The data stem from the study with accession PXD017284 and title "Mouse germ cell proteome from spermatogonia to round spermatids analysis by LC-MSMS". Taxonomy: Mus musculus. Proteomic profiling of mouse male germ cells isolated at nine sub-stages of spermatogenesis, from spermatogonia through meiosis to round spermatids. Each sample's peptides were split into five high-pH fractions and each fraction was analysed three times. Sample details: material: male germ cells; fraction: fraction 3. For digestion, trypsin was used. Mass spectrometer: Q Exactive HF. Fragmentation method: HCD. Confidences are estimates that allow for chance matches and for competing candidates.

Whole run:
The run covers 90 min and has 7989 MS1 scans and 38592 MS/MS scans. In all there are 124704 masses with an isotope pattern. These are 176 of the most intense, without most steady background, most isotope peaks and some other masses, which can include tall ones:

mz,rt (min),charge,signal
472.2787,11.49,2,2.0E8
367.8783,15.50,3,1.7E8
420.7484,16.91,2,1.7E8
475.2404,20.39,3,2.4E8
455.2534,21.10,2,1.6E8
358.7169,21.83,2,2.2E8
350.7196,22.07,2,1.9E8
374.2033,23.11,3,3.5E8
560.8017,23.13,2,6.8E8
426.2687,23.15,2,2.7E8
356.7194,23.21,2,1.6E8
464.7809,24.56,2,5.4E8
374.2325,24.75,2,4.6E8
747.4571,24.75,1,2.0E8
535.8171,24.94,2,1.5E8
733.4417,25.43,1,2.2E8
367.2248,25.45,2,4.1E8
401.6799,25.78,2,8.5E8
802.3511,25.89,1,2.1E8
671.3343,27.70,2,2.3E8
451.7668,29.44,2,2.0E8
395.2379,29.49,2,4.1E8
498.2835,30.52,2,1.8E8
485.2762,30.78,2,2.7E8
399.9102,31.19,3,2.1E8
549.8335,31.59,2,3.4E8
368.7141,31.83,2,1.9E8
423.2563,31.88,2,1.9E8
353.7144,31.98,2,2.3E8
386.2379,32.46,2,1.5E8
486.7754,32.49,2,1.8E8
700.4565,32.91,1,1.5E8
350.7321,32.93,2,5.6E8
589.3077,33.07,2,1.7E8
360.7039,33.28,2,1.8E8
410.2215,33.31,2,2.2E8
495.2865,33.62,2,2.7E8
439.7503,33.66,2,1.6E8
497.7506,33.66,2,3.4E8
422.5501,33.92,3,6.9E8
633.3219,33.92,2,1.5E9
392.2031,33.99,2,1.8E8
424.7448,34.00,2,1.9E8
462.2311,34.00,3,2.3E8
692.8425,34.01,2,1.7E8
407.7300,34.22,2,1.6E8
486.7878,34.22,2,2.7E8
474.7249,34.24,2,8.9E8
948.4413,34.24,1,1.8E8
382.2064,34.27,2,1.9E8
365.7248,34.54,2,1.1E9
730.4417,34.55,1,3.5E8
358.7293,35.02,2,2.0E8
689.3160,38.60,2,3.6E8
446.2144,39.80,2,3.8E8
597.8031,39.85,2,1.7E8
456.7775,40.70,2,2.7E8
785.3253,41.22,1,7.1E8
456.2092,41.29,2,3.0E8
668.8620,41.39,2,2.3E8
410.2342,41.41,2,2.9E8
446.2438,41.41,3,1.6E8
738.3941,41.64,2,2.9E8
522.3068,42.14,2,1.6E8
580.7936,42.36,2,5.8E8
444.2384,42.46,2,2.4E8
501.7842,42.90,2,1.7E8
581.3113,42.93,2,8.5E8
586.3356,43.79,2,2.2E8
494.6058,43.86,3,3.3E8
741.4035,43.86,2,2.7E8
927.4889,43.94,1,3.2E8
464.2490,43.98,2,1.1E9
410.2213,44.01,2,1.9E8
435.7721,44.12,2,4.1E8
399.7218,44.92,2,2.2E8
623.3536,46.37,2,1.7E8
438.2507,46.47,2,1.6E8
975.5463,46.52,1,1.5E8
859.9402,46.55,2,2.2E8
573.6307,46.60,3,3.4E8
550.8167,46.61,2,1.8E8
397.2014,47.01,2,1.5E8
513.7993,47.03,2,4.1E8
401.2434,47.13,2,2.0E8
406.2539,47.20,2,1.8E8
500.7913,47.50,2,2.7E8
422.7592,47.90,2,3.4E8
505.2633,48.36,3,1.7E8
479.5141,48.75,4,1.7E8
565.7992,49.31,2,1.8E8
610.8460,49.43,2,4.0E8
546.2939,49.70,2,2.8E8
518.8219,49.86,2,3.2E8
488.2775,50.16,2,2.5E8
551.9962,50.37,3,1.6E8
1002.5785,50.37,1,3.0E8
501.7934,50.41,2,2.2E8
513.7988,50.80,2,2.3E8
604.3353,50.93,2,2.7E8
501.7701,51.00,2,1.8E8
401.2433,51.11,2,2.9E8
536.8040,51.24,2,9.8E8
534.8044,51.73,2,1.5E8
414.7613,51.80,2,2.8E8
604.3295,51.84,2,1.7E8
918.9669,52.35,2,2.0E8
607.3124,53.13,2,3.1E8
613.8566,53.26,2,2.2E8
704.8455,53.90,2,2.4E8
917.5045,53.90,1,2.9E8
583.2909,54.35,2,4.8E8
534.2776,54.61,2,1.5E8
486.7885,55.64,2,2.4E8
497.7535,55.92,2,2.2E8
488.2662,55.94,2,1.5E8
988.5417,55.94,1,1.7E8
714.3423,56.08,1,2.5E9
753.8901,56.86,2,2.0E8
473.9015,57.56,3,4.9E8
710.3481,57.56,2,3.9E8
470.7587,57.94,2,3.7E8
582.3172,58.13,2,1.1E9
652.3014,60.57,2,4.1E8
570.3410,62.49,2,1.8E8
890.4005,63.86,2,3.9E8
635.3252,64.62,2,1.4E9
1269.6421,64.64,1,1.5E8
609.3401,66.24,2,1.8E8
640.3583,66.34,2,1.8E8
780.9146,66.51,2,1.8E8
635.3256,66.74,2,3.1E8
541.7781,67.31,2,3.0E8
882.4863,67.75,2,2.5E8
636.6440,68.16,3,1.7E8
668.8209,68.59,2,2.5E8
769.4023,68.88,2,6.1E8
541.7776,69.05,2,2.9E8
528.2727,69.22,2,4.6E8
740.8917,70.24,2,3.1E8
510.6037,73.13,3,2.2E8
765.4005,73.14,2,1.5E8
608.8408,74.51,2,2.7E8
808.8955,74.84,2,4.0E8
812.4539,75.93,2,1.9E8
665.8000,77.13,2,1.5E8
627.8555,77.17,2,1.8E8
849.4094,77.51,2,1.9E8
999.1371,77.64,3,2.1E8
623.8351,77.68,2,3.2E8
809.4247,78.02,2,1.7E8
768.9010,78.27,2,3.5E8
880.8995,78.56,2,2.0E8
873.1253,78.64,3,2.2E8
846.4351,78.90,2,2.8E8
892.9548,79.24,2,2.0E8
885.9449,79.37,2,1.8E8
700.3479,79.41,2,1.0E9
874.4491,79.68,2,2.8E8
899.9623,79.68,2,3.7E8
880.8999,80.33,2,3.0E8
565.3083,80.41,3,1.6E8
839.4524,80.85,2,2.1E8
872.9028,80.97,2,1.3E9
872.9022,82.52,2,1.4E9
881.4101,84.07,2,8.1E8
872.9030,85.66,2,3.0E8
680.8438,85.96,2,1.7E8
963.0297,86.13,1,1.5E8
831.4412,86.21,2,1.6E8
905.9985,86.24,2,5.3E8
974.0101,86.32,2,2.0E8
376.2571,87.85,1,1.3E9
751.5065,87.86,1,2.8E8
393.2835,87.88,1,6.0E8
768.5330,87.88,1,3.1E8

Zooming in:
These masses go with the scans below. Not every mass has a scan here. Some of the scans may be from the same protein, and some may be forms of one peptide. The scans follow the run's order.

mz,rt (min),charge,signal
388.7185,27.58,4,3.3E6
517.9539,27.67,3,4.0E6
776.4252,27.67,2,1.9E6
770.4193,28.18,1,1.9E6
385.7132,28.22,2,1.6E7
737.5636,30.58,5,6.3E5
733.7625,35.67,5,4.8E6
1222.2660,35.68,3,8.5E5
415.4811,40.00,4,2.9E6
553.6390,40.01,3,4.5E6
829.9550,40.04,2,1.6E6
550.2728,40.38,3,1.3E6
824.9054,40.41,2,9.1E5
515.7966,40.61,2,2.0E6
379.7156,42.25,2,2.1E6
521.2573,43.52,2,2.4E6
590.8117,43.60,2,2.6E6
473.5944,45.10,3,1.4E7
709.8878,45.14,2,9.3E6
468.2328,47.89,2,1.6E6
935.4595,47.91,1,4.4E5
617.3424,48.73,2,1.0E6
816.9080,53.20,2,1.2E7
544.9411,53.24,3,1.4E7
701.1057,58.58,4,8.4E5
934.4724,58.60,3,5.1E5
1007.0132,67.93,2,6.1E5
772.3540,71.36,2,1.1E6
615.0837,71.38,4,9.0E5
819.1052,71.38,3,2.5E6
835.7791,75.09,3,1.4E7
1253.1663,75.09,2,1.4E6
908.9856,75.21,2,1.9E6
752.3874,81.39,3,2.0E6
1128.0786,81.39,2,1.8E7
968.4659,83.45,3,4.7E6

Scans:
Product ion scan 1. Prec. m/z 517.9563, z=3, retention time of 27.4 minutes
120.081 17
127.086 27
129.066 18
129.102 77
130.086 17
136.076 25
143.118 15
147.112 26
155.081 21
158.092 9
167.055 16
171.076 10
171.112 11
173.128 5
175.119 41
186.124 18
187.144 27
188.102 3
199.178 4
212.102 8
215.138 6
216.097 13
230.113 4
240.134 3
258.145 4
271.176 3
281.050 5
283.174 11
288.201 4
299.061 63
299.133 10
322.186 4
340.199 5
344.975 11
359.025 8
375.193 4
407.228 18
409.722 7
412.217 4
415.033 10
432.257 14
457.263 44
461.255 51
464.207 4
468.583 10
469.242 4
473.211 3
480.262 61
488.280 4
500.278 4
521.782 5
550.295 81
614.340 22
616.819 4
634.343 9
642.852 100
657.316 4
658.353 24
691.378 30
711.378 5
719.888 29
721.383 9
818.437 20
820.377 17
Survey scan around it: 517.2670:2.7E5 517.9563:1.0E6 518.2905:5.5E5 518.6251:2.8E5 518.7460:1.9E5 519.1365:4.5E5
Interpreted peaks: 175.119 y1 +R, 432.257 y4 +LGS, 658.353 y6 +PE, 457.263 y8^2+ +VR, 521.782 y9^2+ +E, 550.295 y10^2+ +G, 614.340 y11^2+ +K, 642.852 y12^2+ +G, 691.378 y13^2+ +P, 461.255 y13^3+, 719.888 y14^2+ +G, 480.262 y14^3+, 171.112 b2 +LG, 158.092 y1-NH3, 634.343 y12-NH3^2+, 711.378 y14-NH3^2+, 721.383 b8-NH3, 143.118 a2, 212.102 internal GPG, 240.134 internal LGS-H2O, 258.145 internal LGS, 283.174 internal PGK, 340.199 internal GPGK, 469.242 internal PGKGE
Top candidate: LGPGKGEVRPELGSR
Est. probability: 0.99
From: Multifunctional protein CAD (Cad, B2RQC6)

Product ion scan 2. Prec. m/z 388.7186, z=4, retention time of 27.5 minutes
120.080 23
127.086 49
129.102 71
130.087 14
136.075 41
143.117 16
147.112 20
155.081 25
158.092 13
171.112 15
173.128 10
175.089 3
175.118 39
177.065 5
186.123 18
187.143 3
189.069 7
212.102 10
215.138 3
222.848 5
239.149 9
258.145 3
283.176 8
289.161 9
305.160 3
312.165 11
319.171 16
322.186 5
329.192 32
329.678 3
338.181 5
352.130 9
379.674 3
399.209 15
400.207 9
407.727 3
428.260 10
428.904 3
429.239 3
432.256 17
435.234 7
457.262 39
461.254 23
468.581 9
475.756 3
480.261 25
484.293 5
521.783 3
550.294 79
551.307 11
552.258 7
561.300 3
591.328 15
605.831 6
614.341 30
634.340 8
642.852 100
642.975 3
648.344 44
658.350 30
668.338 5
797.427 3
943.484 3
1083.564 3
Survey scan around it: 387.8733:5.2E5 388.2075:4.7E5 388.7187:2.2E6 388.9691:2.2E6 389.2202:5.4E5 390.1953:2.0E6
The same neutral mass as scan 1, at another charge and at about the same time. Shared peaks include that scan's y6, y8^2+, y9^2+, y10^2+, y11^2+, y12^2+, y13^3+ and y14^3+.
Interpreted peaks: 175.118 y1 +R, 319.171 y3 +GS, 432.256 y4 +L, 561.300 y5 +E, 658.350 y6 +P, 329.678 y6^2+, 407.727 y7^2+ +R, 457.262 y8^2+ +V, 521.783 y9^2+ +E, 550.294 y10^2+ +G, 614.341 y11^2+ +K, 642.852 y12^2+ +G, 428.904 y12^3+, 461.254 y13^3+ +P, 480.261 y14^3+ +G, 171.112 b2 +LG, 158.092 y1-NH3, 797.427 y7-NH3, 605.831 y11-NH3^2+, 634.340 y12-NH3^2+, 143.117 a2, 127.086 internal GP-CO, 155.081 internal GP, 186.123 internal GK, 212.102 internal GPG, 258.145 internal LGS, 283.176 internal PGK, 429.239 y12^3+ isotope
Top candidate: LGPGKGEVRPELGSR
Est. probability: 0.99
From: Multifunctional protein CAD (Cad, B2RQC6)

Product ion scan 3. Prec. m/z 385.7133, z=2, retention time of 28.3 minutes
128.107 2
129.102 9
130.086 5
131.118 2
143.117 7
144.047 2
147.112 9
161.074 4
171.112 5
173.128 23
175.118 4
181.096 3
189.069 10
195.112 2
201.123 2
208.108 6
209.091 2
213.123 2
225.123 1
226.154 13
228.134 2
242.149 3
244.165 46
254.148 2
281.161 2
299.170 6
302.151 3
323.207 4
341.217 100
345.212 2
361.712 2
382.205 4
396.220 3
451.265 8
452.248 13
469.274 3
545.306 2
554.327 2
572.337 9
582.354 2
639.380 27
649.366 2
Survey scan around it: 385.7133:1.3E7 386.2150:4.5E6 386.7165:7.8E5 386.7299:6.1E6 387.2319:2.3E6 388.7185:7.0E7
Interpreted peaks: 147.112 y1 +K, 244.165 y2 +P, 341.217 y3 +P, 469.274 y4 +Q, 582.354 y5 +I, 639.380 y6 +G, 189.069 b2 +MG, 302.151 b3 +I, 129.102 y1-H2O, 130.086 y1-NH3, 226.154 y2-H2O, 323.207 y3-H2O, 451.265 y4-H2O, 452.248 y4-NH3, 161.074 a2, 143.117 internal GI-CO, 171.112 internal GI, 195.112 internal PP, 242.149 internal IQ, 299.170 internal GIQ, 396.220 internal GIQP
Top candidate: MGIQPPK
Est. probability: 0.99
From: ATPase family gene 2 protein homolog A (Afg2a, Q3UMC0)

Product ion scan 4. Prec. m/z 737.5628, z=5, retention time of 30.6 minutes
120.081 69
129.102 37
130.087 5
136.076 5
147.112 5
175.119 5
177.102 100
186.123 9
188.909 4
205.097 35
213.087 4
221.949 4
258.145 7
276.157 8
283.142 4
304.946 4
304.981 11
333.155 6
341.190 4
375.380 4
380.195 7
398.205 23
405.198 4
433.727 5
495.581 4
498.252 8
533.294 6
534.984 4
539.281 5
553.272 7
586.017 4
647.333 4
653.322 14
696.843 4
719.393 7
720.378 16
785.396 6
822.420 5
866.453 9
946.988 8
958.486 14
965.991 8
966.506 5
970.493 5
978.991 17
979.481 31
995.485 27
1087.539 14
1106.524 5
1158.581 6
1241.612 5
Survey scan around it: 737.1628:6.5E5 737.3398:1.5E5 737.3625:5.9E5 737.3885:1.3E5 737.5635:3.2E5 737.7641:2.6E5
Interpreted peaks: 147.112 y1 +K, 276.157 y2 +E, 405.198 y3 +E, 533.294 y4 +K, 1087.539 y9, 1158.581 y10 +A, 653.322 y11^2+ +M[+15.9949], 978.991 y18^2+, 785.396 y22^3+, 205.097 b2 +GF, 333.155 b3 +Q, 129.102 y1-H2O, 130.087 y1-NH3, 258.145 y2-H2O, 1241.612 y11-CH4SO, 946.988 y18-CH4SO^2+, 970.493 y18-NH3^2+, 177.102 a2, 186.123 internal GK, 213.087 internal PD, 398.205 internal PTAQ, 539.281 internal PASSPV, 120.081 immonium F
Top candidate: GFQPSRPTAQQEPDGKPASSPVIM[+15.9949]ASQTTHKEEK with an M+3 precursor
Est. probability: 0.85
Other candidates: something else 0.15
From: Coatomer subunit beta' (Copb2, O55029)

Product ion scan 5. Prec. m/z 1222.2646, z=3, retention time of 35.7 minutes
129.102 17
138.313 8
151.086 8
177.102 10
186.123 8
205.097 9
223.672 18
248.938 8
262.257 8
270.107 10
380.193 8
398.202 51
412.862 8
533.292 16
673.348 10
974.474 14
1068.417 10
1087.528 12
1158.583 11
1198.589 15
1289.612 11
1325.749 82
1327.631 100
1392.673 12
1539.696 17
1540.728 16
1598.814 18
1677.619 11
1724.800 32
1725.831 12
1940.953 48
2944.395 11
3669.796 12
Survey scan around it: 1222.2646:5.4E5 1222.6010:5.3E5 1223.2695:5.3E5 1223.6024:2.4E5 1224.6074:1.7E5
Interpreted peaks: 533.292 y4, 1087.528 y9, 1158.583 y10 +A, 1289.612 y11 +M, 1598.814 y14 +PVI, 1940.953 y18, 205.097 b2 +GF, 673.348 b6, 1198.589 b11, 1327.631 b12 +E, 1539.696 b14 +PD, 129.102 y1-H2O, 177.102 a2, 186.123 internal GK, 270.107 internal PDG, 398.202 internal PTAQ
Top candidate: GFQPSRPTAQQEPDGKPASSPVIMASQTTHKEEK
Est. probability: 0.90
From: Coatomer subunit beta' (Copb2, O55029)

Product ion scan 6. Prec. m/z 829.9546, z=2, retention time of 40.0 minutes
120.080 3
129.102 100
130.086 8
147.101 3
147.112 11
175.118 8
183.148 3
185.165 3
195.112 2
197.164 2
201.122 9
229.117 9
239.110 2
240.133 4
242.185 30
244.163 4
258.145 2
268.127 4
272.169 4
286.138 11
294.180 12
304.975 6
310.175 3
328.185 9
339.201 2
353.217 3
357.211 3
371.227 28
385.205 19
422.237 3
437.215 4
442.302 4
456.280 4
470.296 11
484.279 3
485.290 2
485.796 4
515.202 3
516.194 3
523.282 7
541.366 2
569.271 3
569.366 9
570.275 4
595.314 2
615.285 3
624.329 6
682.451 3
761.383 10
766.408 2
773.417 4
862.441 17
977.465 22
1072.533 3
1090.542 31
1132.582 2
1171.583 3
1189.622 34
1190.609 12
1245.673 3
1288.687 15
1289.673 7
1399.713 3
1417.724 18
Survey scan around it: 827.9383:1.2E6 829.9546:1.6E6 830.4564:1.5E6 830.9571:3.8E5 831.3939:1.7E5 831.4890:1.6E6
Interpreted peaks: 147.112 y1 +K, 294.180 y2 +F, 422.237 y3 +Q, 523.282 y4 +T, 624.329 y5 +T, 761.383 y6 +H, 862.441 y7 +T, 977.465 y8 +D, 1090.542 y9 +L, 1189.622 y10 +V, 595.314 y10^2+, 1288.687 y11 +V, 1417.724 y12 +E, 773.417 y13^2+ +K, 242.185 b2 +LK, 371.227 b3 +E, 470.296 b4 +V, 569.366 b5 +V, 682.451 b6 +L, 129.102 y1-H2O, 130.086 y1-NH3, 1072.533 y9-H2O, 1399.713 y12-H2O, 353.217 b3-H2O, 442.302 a4, 541.366 a5, 201.122 internal EV-CO, 229.117 internal EV, 240.133 internal KE-H2O, 258.145 internal KE, 310.175 internal EVV-H2O, 328.185 internal EVV, 339.201 internal KEV-H2O, 357.211 internal KEV, 456.280 internal KEVV, 120.080 immonium F
Top candidate: LKEVVLDTHTTQFK
Est. probability: 0.99
From: 1-phosphatidylinositol 4,5-bisphosphate phosphodiesterase beta-3 (Plcb3, P51432)

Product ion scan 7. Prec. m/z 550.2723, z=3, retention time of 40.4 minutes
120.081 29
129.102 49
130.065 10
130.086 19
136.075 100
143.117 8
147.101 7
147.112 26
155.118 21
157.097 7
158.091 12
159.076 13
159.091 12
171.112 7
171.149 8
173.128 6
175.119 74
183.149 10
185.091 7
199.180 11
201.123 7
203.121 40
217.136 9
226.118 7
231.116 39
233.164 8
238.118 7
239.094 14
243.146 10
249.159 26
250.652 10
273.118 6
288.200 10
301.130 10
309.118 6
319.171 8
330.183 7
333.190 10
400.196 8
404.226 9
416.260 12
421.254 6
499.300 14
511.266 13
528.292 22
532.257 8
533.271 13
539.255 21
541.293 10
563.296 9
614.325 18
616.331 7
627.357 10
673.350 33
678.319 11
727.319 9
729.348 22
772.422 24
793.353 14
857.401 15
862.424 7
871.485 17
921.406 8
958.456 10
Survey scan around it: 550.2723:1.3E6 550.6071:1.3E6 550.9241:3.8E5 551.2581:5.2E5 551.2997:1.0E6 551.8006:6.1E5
Interpreted peaks: 175.119 y1 +R, 288.200 y2 +I, 416.260 y3 +Q, 563.296 y4 +M[+15.9949], 678.319 y5 +D, 793.353 y6 +D, 921.406 y8 +GA, 243.146 b2 +KN, 528.292 b4 +WV, 627.357 b5 +V, 158.091 y1-NH3, 499.300 y4-CH4SO, 614.325 y5-CH4SO, 958.456 y9-CH4SO, 226.118 b2-NH3, 511.266 b4-NH3, 729.348 b13-NH3^2+, 400.196 internal NWV, 159.091 immonium W
Top candidate: KNWVVTGADDM[+15.9949]QIR
Est. probability: 0.99
From: Coatomer subunit beta' (Copb2, O55029)

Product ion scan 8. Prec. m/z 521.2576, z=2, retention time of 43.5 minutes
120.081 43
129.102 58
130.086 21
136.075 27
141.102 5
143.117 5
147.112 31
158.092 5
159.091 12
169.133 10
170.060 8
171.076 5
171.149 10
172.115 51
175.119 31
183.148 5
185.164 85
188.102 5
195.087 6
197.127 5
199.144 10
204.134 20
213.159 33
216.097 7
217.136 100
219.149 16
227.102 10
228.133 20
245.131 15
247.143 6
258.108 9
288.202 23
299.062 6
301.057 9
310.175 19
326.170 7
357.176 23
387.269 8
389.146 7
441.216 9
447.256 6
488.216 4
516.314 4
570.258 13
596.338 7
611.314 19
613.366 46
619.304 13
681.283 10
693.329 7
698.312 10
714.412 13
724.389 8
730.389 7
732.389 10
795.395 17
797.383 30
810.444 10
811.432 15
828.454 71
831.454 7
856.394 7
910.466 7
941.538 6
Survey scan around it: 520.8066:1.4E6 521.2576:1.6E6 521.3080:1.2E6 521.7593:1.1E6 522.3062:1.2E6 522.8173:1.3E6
Interpreted peaks: 147.112 y1 +K, 310.175 y2 +Y, 441.216 y3 +M, 570.258 y4 +E, 698.312 y5 +Q, 797.383 y6 +V, 910.466 y7 +I, 245.131 b2 +MI, 129.102 y1-H2O, 130.086 y1-NH3, 681.283 y5-NH3, 217.136 a2, 357.176 internal VQE, 389.146 internal QEM, 488.216 internal VQEM, 136.075 immonium Y
Top candidate: MIVQEMYK
Est. probability: 0.99
From: NCK-interacting protein with SH3 domain (Nckipsd, Q9ESJ4)

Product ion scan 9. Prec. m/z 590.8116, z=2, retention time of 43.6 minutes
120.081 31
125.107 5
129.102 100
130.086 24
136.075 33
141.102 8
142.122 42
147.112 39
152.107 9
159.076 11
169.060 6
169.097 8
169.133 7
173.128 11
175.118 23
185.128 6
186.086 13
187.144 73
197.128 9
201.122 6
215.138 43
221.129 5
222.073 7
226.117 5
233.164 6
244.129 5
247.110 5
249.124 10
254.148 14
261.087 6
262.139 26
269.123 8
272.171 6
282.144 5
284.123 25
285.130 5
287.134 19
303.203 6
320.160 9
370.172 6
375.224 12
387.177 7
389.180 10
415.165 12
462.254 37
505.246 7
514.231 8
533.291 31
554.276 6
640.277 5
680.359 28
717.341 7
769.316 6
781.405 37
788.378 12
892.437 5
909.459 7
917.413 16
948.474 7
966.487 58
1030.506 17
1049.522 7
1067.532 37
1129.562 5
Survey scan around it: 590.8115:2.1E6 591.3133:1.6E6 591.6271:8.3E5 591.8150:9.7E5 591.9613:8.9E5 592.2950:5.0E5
Interpreted peaks: 147.112 y1 +K, 262.139 y2 +D, 375.224 y3 +L, 462.254 y4 +S, 533.291 y5 +A, 680.359 y6 +F, 781.405 y7 +T, 909.459 y8 +Q, 966.487 y9 +G, 1067.532 y10 +T, 215.138 b2 +IT, 129.102 y1-H2O, 130.086 y1-NH3, 244.129 y2-H2O, 892.437 y8-NH3, 948.474 y9-H2O, 1049.522 y10-H2O, 197.128 b2-H2O, 254.148 b3-H2O, 187.144 a2, 159.076 internal TG, 173.128 internal SL-CO, 186.086 internal GQ, 201.122 internal SL, 221.129 internal TF-CO, 249.124 internal TF, 269.123 internal TGQ-H2O, 287.134 internal TGQ, 320.160 internal TFA, 120.081 immonium F
Top candidate: ITGQTFASLDK
Est. probability: 0.99
From: Coiled coil domain containing 88A (Ccdc88a, A0A6I8MX08)
Probably co-isolated: TKPADMVIEAYGHGQR/3 at m/z 591.63, with 175.118 y1, 554.276 y5, 717.341 y6, 788.378 y7, 917.413 y8, 1030.506 y9

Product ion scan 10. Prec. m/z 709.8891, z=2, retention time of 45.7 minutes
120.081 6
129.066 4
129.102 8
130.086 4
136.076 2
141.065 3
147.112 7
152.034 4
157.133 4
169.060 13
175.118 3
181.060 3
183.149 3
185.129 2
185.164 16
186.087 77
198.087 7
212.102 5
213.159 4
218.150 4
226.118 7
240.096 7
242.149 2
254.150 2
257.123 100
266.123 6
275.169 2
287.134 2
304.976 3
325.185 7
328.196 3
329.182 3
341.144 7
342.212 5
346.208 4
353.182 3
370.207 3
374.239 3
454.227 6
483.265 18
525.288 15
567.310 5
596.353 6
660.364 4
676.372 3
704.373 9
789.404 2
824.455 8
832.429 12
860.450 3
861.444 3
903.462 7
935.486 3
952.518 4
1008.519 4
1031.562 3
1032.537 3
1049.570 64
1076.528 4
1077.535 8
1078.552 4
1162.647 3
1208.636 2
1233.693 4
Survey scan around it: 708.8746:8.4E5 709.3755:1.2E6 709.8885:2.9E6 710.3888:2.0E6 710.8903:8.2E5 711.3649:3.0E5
Interpreted peaks: 147.112 y1 +K, 218.150 y2 +A, 346.208 y3 +Q, 483.265 y4 +H, 596.353 y5 +L, 824.455 y7 +DL, 952.518 y8 +Q, 1049.570 y9 +P, 525.288 y9^2+, 1162.647 y10 +L, 1233.693 y11 +A, 186.087 b2 +GQ, 257.123 b3 +A, 370.207 b4 +L, 129.102 y1-H2O, 130.086 y1-NH3, 328.196 y3-H2O, 329.182 y3-NH3, 935.486 y8-NH3, 1031.562 y9-H2O, 1032.537 y9-NH3, 169.060 b2-NH3, 240.096 b3-NH3, 353.182 b4-NH3, 342.212 a4, 157.133 internal AL-CO, 185.129 internal AL, 226.118 internal PQ, 266.123 internal HQ, 341.144 internal PQD, 454.227 internal LPQD, 567.310 internal PQDLL, 704.373 internal PQDLLH
Top candidate: GQALPQDLLHQAK
Est. probability: 0.99
From: Multifunctional protein CAD (Cad, B2RQC6)

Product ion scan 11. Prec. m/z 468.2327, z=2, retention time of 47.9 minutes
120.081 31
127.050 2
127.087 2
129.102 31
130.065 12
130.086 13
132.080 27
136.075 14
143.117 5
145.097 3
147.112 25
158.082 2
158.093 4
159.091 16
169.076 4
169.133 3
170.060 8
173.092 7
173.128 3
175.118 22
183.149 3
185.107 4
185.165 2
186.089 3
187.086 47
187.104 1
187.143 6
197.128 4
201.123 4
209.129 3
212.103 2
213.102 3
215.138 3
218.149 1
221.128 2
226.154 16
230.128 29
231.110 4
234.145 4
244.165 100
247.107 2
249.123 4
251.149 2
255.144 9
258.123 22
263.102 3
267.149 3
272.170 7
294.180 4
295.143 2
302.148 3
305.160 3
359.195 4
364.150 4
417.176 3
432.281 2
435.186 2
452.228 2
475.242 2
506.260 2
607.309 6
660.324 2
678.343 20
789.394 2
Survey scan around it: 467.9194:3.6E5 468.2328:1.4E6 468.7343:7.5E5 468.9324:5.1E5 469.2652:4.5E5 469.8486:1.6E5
Interpreted peaks: 147.112 y1 +K, 244.165 y2 +P, 359.195 y3 +D, 506.260 y4 +F, 607.309 y5 +T, 678.343 y6 +A, 258.123 b2 +AW, 129.102 y1-H2O, 130.086 y1-NH3, 226.154 y2-H2O, 230.128 a2, 145.097 internal AT-CO, 173.092 internal AT, 221.128 internal TF-CO, 231.110 internal TF-H2O, 249.123 internal TF, 263.102 internal FD, 364.150 internal TFD, 435.186 internal ATFD, 120.081 immonium F, 159.091 immonium W
Top candidate: AWATFDPK
Est. probability: 0.99
From: CST complex subunit CTC1 (Ctc1, Q5SUQ9)

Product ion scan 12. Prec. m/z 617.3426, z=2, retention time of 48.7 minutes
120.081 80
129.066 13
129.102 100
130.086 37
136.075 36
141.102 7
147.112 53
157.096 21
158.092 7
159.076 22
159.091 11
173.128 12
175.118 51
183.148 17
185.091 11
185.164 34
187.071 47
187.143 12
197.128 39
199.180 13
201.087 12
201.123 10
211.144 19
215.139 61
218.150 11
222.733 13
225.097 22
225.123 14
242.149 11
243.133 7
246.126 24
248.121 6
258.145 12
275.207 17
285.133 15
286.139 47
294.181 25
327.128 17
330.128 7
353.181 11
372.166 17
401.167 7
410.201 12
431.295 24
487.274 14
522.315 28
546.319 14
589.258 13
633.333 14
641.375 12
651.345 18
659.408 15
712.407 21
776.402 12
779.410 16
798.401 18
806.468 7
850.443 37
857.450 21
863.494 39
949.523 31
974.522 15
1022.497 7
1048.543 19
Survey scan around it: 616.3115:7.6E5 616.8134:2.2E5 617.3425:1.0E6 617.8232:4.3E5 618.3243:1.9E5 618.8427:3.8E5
Interpreted peaks: 147.112 y1 +K, 275.207 y2 +K, 431.295 y4 +GV, 546.319 y5 +D, 659.408 y6 +L, 806.468 y7 +F, 863.494 y8 +G, 243.133 b2 +EL, 129.102 y1-H2O, 130.086 y1-NH3, 974.522 y9-NH3, 487.274 y9-H2O^2+, 225.123 b2-H2O, 353.181 b3-H2O, 410.201 b4-H2O, 215.139 a2, 286.139 internal LDG, 120.081 immonium F
Top candidate: ELQGFLDGVKK
Est. probability: 0.99
From: Negative elongation factor B (Nelfb, Q8C4Y3)

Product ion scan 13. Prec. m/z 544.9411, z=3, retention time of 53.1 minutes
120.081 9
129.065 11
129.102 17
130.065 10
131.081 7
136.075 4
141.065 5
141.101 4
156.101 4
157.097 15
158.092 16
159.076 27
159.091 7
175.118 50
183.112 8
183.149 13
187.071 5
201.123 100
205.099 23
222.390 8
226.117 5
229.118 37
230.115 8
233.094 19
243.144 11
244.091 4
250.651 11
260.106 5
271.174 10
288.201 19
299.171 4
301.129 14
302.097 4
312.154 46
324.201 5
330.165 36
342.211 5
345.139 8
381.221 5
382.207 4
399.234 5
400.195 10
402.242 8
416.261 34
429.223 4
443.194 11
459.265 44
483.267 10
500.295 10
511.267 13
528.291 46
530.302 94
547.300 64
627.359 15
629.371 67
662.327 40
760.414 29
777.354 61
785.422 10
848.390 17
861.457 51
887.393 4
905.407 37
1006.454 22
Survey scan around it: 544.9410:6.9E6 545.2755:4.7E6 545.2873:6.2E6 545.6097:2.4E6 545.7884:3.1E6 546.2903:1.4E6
Relative to scan 7, the neutral mass is about 15.99 Da lighter. Shared peaks include that scan's b2, b4, b5, y1, y2 and y3. Moved by the same mass: that scan's y4 to 547.300, y5 to 662.327, y6 to 777.354, y8 to 905.407.
Interpreted peaks: 175.118 y1 +R, 288.201 y2 +I, 416.261 y3 +Q, 547.300 y4 +M, 662.327 y5 +D, 777.354 y6 +D, 848.390 y7 +A, 905.407 y8 +G, 1006.454 y9 +T, 243.144 b2 +KN, 429.223 b3 +W, 528.291 b4 +V, 627.359 b5 +V, 785.422 b7 +TG, 158.092 y1-NH3, 271.174 y2-NH3, 399.234 y3-NH3, 887.393 y8-H2O, 226.117 b2-NH3, 511.267 b4-NH3, 500.295 a4, 230.115 internal TGA, 244.091 internal GAD, 302.097 internal ADD, 345.139 internal TGAD, 400.195 internal NWV, 159.091 immonium W
Top candidate: KNWVVTGADDMQIR
Est. probability: 0.99
From: Coatomer subunit beta' (Copb2, O55029)
Probably co-isolated: DITMVAGGLGR/2 at m/z 545.29, with 229.118 b2, 330.165 b3, 402.242 y4, 459.265 y5, 530.302 y6, 629.371 y7, 760.414 y8, 861.457 y9

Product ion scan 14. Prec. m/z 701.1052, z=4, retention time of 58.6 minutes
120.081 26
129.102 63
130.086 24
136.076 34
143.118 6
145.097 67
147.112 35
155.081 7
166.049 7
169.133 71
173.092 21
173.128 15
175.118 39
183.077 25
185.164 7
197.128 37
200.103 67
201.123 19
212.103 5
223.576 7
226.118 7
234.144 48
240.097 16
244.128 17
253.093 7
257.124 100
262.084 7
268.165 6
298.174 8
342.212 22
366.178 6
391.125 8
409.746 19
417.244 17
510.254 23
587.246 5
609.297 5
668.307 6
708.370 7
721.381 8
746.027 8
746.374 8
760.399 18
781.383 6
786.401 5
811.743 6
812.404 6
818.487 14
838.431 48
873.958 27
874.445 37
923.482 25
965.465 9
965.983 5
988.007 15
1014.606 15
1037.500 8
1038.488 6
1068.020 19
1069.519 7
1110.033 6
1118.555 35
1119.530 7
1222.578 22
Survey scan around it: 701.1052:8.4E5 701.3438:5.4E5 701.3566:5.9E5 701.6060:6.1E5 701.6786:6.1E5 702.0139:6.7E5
Interpreted peaks: 175.118 y1 +R, 417.244 y3 +LE, 721.381 y11^2+, 838.431 y13^2+ +PH, 873.958 y14^2+ +A, 923.482 y15^2+ +V, 988.007 y16^2+ +E, 1068.020 y17^2+ +C[+57.0215], 1118.555 y18^2+ +T, 746.027 y18^3+, 200.103 b2 +AQ, 257.124 b3 +G, 781.383 y12-NH3^2+, 1110.033 y18-NH3^2+, 183.077 b2-NH3, 240.097 b3-NH3, 1037.500 b10-H2O, 1038.488 b10-NH3, 268.165 internal GLP, 298.174 internal PVT, 391.125 internal TC[+57.0215]E, 587.246 internal PVTC[+57.0215]E, 120.081 immonium F
Top candidate: AQGLPVTC[+57.0215]EVAPHHLFLNREDLER
Est. probability: 0.90
From: Multifunctional protein CAD (Cad, B2RQC6)

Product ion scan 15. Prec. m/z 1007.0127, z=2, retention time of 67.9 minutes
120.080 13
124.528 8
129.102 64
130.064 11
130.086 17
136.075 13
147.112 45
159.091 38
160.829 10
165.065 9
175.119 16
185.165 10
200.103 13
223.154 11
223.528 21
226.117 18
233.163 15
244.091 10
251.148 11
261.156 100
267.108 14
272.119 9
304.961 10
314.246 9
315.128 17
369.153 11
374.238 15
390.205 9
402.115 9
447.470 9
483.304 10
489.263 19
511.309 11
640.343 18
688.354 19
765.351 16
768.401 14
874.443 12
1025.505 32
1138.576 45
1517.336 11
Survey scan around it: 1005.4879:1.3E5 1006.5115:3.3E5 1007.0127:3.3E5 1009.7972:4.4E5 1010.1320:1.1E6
Interpreted peaks: 147.112 y1 +K, 489.263 y4 +DLN, 688.354 y6 +AQ, 874.443 y7 +W, 261.156 b2 +FL, 374.238 b3 +L, 511.309 b4 +H, 640.343 b5 +E, 768.401 b6 +Q, 1025.505 b8 +QE, 1138.576 b9 +L, 129.102 y1-H2O, 130.086 y1-NH3, 233.163 a2, 483.304 a4, 200.103 internal AQ, 223.154 internal LH-CO, 244.091 internal QD, 251.148 internal LH, 267.108 internal HE, 315.128 internal AQD, 120.080 immonium F, 159.091 immonium W
Top candidate: FLLHEQQELWAQDLNK with an M+1 precursor
Est. probability: 0.99
From: 1-phosphatidylinositol 4,5-bisphosphate phosphodiesterase gamma-2 (Plcg2, Q8CIH5)

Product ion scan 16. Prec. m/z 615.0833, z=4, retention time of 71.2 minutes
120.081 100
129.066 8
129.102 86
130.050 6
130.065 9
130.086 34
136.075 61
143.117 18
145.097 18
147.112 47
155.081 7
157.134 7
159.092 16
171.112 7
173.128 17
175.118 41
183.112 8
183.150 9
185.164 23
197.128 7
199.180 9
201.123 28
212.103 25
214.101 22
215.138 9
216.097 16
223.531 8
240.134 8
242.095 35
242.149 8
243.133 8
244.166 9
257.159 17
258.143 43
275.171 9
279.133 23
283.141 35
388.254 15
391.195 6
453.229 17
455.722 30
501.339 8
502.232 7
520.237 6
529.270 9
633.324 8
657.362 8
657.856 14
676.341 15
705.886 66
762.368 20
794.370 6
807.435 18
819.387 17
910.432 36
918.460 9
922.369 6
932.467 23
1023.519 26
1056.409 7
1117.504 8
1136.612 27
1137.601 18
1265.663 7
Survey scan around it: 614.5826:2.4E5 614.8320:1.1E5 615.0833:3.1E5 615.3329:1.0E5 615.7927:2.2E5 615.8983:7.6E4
Interpreted peaks: 147.112 y1 +K, 275.171 y2 +Q, 388.254 y3 +L, 501.339 y4 +I, 657.362 y11^2+, 705.886 y12^2+ +P, 391.195 b3 +FDK, 520.237 b4 +E, 633.324 b5 +I, 762.368 b6 +E, 932.467 b8 +IG, 129.102 y1-H2O, 130.086 y1-NH3, 257.159 y2-H2O, 258.143 y2-NH3, 502.232 b4-H2O, 283.141 internal PNA, 120.081 immonium F
Top candidate: FDKEIEIGIPNAQDRLDILQK with an M+2 precursor
Est. probability: 0.98
From: ATPase family gene 2 protein homolog A (Afg2a, Q3UMC0)

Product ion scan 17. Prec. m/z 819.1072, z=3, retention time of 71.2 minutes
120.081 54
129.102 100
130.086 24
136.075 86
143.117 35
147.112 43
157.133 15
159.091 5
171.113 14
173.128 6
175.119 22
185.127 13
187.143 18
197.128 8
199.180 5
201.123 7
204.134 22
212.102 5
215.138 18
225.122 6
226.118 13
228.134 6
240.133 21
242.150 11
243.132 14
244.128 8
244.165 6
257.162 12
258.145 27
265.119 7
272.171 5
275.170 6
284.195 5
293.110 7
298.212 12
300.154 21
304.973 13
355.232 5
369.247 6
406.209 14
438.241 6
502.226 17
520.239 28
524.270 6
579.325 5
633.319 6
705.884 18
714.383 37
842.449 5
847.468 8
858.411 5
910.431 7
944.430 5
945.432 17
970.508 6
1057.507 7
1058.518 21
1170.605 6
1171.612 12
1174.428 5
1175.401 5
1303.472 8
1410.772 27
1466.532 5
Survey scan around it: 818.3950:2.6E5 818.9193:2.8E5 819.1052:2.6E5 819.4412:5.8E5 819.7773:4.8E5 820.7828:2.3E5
Interpreted peaks: 147.112 y1 +K, 275.170 y2 +Q, 1410.772 y12, 705.884 y12^2+, 847.468 y15^2+ +IGI, 520.239 b4, 633.319 b5 +I, 129.102 y1-H2O, 130.086 y1-NH3, 257.162 y2-H2O, 258.145 y2-NH3, 502.226 b4-H2O, 858.411 b7-NH3, 284.195 internal IGI, 300.154 internal EIG, 355.232 internal ILQ, 120.081 immonium F
Top candidate: FDKEIEIGIPNAQDRLDILQK
Est. probability: 0.90
From: ATPase family gene 2 protein homolog A (Afg2a, Q3UMC0)
Probably co-isolated: TLNHLISGFETFEK/2 at m/z 818.42, with 215.138 b2, 524.270 y4, 579.325 b5, 944.430 y8, 1170.605 y10

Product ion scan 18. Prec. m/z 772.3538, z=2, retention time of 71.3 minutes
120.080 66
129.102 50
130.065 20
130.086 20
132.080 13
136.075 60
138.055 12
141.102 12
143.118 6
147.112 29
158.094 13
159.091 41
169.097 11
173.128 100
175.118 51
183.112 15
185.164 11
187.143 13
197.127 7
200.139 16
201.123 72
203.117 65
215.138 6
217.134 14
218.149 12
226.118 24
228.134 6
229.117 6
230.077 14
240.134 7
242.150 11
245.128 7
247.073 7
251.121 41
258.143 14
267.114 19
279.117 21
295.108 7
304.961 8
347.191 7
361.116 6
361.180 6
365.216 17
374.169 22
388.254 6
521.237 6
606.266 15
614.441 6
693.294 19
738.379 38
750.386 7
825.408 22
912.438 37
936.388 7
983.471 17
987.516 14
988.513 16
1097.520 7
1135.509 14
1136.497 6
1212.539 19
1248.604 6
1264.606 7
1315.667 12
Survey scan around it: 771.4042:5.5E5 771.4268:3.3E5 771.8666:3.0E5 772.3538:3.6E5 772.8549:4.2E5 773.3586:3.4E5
Interpreted peaks: 147.112 y1 +K, 218.149 y2 +A, 365.216 y3 +F, 738.379 y6 +PFE, 825.408 y7 +S, 912.438 y8 +S, 983.471 y9 +A, 1097.520 y10 +N, 1212.539 y11 +D, 201.123 b2 +SL, 129.102 y1-H2O, 130.086 y1-NH3, 200.139 y2-H2O, 183.112 b2-H2O, 173.128 a2, 361.116 internal MDN, 374.169 internal PFE, 521.237 internal PFEF, 120.080 immonium F
Top candidate: SLMDNASSPFEFAK
Est. probability: 0.99
From: Intraflagellar transport protein 56 (Ift56, Q8BS45)

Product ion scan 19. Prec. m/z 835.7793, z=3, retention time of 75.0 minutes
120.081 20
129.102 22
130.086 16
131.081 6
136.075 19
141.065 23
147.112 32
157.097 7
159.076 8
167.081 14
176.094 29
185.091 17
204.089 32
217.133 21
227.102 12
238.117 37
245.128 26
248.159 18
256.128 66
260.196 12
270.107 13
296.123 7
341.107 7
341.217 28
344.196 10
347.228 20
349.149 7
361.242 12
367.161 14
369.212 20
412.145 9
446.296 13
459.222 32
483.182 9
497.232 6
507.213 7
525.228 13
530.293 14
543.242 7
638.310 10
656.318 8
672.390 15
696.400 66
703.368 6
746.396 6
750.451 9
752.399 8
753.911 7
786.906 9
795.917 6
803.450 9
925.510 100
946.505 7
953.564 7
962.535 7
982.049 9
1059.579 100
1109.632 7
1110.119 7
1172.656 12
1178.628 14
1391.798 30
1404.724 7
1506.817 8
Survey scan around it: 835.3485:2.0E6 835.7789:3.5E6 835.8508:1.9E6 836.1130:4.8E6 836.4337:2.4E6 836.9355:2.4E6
Interpreted peaks: 147.112 y1 +K, 260.196 y2 +I, 347.228 y3 +S, 446.296 y4 +V, 672.390 y6 +PE, 953.564 y9 +PLA, 1391.798 y13, 696.400 y13^2+, 1506.817 y14 +D, 753.911 y14^2+, 803.450 y15^2+ +V, 925.510 y17^2+ +PF, 982.049 y18^2+ +L, 159.076 b2 +GT, 543.242 b6, 656.318 b7 +L, 129.102 y1-H2O, 130.086 y1-NH3, 141.065 b2-H2O, 270.107 b3-H2O, 367.161 b4-H2O, 525.228 b6-H2O, 638.310 b7-H2O, 131.081 a2, 157.097 internal PS-CO, 167.081 internal PS-H2O, 185.091 internal PS, 217.133 internal PF-CO, 227.102 internal EP, 238.117 internal PSA-H2O, 245.128 internal PF, 256.128 internal PSA, 344.196 internal PFV, 369.212 internal PSAL, 459.222 internal PFVD, 120.081 immonium F
Top candidate: GTEPSALPFVDPNARPLAPEVSIK
Est. probability: 0.99
From: Multifunctional protein CAD (Cad, B2RQC6)

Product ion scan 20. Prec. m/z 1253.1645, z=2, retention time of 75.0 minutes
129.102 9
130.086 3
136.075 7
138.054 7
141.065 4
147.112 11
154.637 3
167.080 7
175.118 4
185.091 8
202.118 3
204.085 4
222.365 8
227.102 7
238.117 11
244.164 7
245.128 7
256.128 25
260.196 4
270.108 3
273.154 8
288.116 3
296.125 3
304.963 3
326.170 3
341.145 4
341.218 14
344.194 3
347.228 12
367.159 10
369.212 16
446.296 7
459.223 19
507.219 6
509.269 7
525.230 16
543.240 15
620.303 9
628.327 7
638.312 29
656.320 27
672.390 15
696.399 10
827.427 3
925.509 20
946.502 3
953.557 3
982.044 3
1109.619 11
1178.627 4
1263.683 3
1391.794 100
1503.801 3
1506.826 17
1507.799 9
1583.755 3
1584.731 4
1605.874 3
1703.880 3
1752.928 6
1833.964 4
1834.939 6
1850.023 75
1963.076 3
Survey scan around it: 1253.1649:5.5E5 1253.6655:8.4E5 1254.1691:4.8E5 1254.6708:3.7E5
Same neutral mass as scan 19, in a different charge state and at about the same time. Shared peaks include scan 19's y4, y6, y9, y13, y13^2+, y14, y17^2+ and y18^2+.
Interpreted peaks: 147.112 y1 +K, 260.196 y2 +I, 347.228 y3 +S, 446.296 y4 +V, 672.390 y6 +PE, 953.557 y9 +PLA, 1391.794 y13, 696.399 y13^2+, 1506.826 y14 +D, 1605.874 y15 +V, 1850.023 y17 +PF, 925.509 y17^2+, 1963.076 y18 +L, 982.044 y18^2+, 1109.619 y21^2+ +PSA, 288.116 b3 +GTE, 543.240 b6 +PSA, 656.320 b7 +L, 1833.964 b18, 129.102 y1-H2O, 130.086 y1-NH3, 141.065 b2-H2O, 270.108 b3-H2O, 367.159 b4-H2O, 525.230 b6-H2O, 638.312 b7-H2O, 628.327 a7, 167.080 internal PS-H2O, 185.091 internal PS, 227.102 internal EP, 238.117 internal PSA-H2O, 245.128 internal PF, 256.128 internal PSA, 326.170 internal PEV, 344.194 internal PFV, 369.212 internal PSAL, 459.223 internal PFVD
Top candidate: GTEPSALPFVDPNARPLAPEVSIK
Est. probability: 0.99
From: Multifunctional protein CAD (Cad, B2RQC6)

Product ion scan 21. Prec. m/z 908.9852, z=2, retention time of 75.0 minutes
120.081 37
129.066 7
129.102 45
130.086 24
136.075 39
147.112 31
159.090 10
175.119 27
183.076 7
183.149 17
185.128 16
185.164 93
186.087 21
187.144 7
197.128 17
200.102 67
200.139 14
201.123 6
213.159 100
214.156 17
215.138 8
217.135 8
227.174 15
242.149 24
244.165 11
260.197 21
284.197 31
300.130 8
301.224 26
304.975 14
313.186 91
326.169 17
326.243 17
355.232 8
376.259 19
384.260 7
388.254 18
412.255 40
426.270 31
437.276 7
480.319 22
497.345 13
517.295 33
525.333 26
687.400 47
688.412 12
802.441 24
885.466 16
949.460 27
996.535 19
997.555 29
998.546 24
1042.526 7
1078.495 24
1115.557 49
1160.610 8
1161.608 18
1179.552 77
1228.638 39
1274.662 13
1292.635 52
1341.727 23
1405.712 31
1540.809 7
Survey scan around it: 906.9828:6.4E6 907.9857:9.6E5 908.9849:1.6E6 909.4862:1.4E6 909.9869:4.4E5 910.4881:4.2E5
Interpreted peaks: 147.112 y1 +K, 260.197 y2 +L, 388.254 y3 +Q, 517.295 y4 +E, 687.400 y6 +GI, 949.460 y8 +M[+15.9949]D, 1078.495 y9 +E, 1179.552 y10 +T, 1292.635 y11 +L, 1405.712 y12 +L, 213.159 b2 +VL, 284.197 b3 +A, 412.255 b4 +Q, 525.333 b5 +L, 129.102 y1-H2O, 130.086 y1-NH3, 885.466 y8-CH4SO, 1115.557 y10-CH4SO, 1228.638 y11-CH4SO, 1341.727 y12-CH4SO, 1540.809 y14-CH4SO, 185.164 a2, 384.260 a4, 497.345 a5, 185.128 internal LA, 187.144 internal LT-CO, 197.128 internal LT-H2O, 200.102 internal AQ, 214.156 internal QL-CO, 215.138 internal LT, 227.174 internal LL, 242.149 internal QL, 313.186 internal LAQ, 355.232 internal QLL, 426.270 internal LAQL
Top candidate: VLAQLLTEM[+15.9949]DGIEQLK
Est. probability: 0.99
From: ATPase family gene 2 protein homolog A (Afg2a, Q3UMC0)

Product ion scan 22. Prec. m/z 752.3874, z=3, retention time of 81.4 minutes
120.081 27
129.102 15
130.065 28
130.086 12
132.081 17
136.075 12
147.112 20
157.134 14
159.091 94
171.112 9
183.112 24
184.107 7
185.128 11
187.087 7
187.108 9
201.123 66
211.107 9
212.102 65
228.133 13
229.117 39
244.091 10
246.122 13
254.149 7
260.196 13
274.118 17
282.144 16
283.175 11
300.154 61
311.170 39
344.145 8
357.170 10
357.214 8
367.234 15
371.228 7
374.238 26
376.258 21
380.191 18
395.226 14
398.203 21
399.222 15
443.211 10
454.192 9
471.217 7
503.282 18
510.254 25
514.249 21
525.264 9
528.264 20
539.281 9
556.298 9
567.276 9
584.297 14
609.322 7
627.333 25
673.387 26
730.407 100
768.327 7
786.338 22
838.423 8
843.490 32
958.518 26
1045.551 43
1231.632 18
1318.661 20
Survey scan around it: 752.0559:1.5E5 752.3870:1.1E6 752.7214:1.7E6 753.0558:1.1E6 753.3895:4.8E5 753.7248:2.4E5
Interpreted peaks: 147.112 y1 +K, 260.196 y2 +I, 374.238 y3 +N, 503.282 y4 +E, 673.387 y6 +GL, 730.407 y7 +G, 843.490 y8 +I, 958.518 y9 +D, 1045.551 y10 +S, 1231.632 y11 +W, 1318.661 y12 +S, 229.117 b2 +EV, 300.154 b3 +A, 528.264 b5 +ID, 627.333 b6 +V, 838.423 b8 +PN, 129.102 y1-H2O, 130.086 y1-NH3, 357.214 y3-NH3, 211.107 b2-H2O, 282.144 b3-H2O, 395.226 b4-H2O, 510.254 b5-H2O, 609.322 b6-H2O, 201.123 a2, 157.134 internal AI-CO, 171.112 internal VA, 184.107 internal PN-CO, 185.128 internal AI, 187.108 internal VS, 212.102 internal PN, 228.133 internal NI, 244.091 internal EN, 246.122 internal SW-CO, 274.118 internal SW, 311.170 internal VPN, 398.203 internal PNVS, 399.222 internal VAID, 159.091 immonium W
Top candidate: EVAIDVPNVSWSDIGGLENIK
Est. probability: 0.99
From: ATPase family gene 2 protein homolog A (Afg2a, Q3UMC0)

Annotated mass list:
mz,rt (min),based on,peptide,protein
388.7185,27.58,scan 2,LGPGKGEVRPELGSR,Cad
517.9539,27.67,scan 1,LGPGKGEVRPELGSR,Cad
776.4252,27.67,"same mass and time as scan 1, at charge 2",LGPGKGEVRPELGSR,Cad
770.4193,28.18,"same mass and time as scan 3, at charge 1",MGIQPPK,Afg2a
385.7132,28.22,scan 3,MGIQPPK,Afg2a
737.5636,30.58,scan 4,GFQPSRPTAQQEPDGKPASSPVIM[+15.9949]ASQTTHKEEK with an M+3 precursor,Copb2
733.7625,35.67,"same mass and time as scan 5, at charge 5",GFQPSRPTAQQEPDGKPASSPVIMASQTTHKEEK,Copb2
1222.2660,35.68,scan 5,GFQPSRPTAQQEPDGKPASSPVIMASQTTHKEEK,Copb2
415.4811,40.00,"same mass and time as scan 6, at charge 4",LKEVVLDTHTTQFK,Plcb3
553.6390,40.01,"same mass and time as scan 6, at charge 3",LKEVVLDTHTTQFK,Plcb3
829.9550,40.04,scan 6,LKEVVLDTHTTQFK,Plcb3
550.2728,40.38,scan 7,KNWVVTGADDM[+15.9949]QIR,Copb2
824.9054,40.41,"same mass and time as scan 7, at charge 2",KNWVVTGADDM[+15.9949]QIR,Copb2
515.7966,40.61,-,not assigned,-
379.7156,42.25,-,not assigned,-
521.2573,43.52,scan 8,MIVQEMYK,Nckipsd
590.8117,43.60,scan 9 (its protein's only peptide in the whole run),ITGQTFASLDK,Ccdc88a (rests on one peptide)
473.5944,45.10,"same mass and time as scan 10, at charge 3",GQALPQDLLHQAK,Cad
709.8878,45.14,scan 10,GQALPQDLLHQAK,Cad
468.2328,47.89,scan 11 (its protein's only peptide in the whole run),AWATFDPK,Ctc1 (rests on one peptide)
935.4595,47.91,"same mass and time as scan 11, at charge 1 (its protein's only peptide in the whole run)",AWATFDPK,Ctc1 (rests on one peptide)
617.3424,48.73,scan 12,ELQGFLDGVKK,Nelfb
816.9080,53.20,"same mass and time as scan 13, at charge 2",KNWVVTGADDMQIR,Copb2
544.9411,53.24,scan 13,KNWVVTGADDMQIR,Copb2
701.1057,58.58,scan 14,AQGLPVTC[+57.0215]EVAPHHLFLNREDLER,Cad
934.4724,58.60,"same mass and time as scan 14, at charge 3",AQGLPVTC[+57.0215]EVAPHHLFLNREDLER,Cad
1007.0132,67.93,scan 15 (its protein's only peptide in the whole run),FLLHEQQELWAQDLNK with an M+1 precursor,Plcg2 (rests on one peptide)
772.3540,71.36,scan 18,SLMDNASSPFEFAK,Ift56
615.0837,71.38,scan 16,FDKEIEIGIPNAQDRLDILQK with an M+2 precursor,Afg2a
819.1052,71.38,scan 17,FDKEIEIGIPNAQDRLDILQK,Afg2a
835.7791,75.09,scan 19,GTEPSALPFVDPNARPLAPEVSIK,Cad
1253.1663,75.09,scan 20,GTEPSALPFVDPNARPLAPEVSIK,Cad
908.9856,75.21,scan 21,VLAQLLTEM[+15.9949]DGIEQLK,Afg2a
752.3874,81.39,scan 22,EVAIDVPNVSWSDIGGLENIK,Afg2a
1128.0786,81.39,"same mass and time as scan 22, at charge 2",EVAIDVPNVSWSDIGGLENIK,Afg2a
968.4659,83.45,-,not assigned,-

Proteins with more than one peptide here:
- Scans 1, 2, 10, 14, 19 and 20: 4 peptides of Multifunctional protein CAD (Cad, B2RQC6). These scans cover residues 142-165, 855-867 and 1629-1667 of its 2225 residues.
- Scans 3, 16, 17, 21 and 22: 4 peptides of ATPase family gene 2 protein homolog A (Afg2a, Q3UMC0). These scans cover residues 515-535, 616-636, 656-662 and 749-764 of its 893 residues.
- Scans 4, 5, 7 and 13: 2 peptides of Coatomer subunit beta' (Copb2, O55029). These scans cover residues 69-82 and 841-874 of its 905 residues.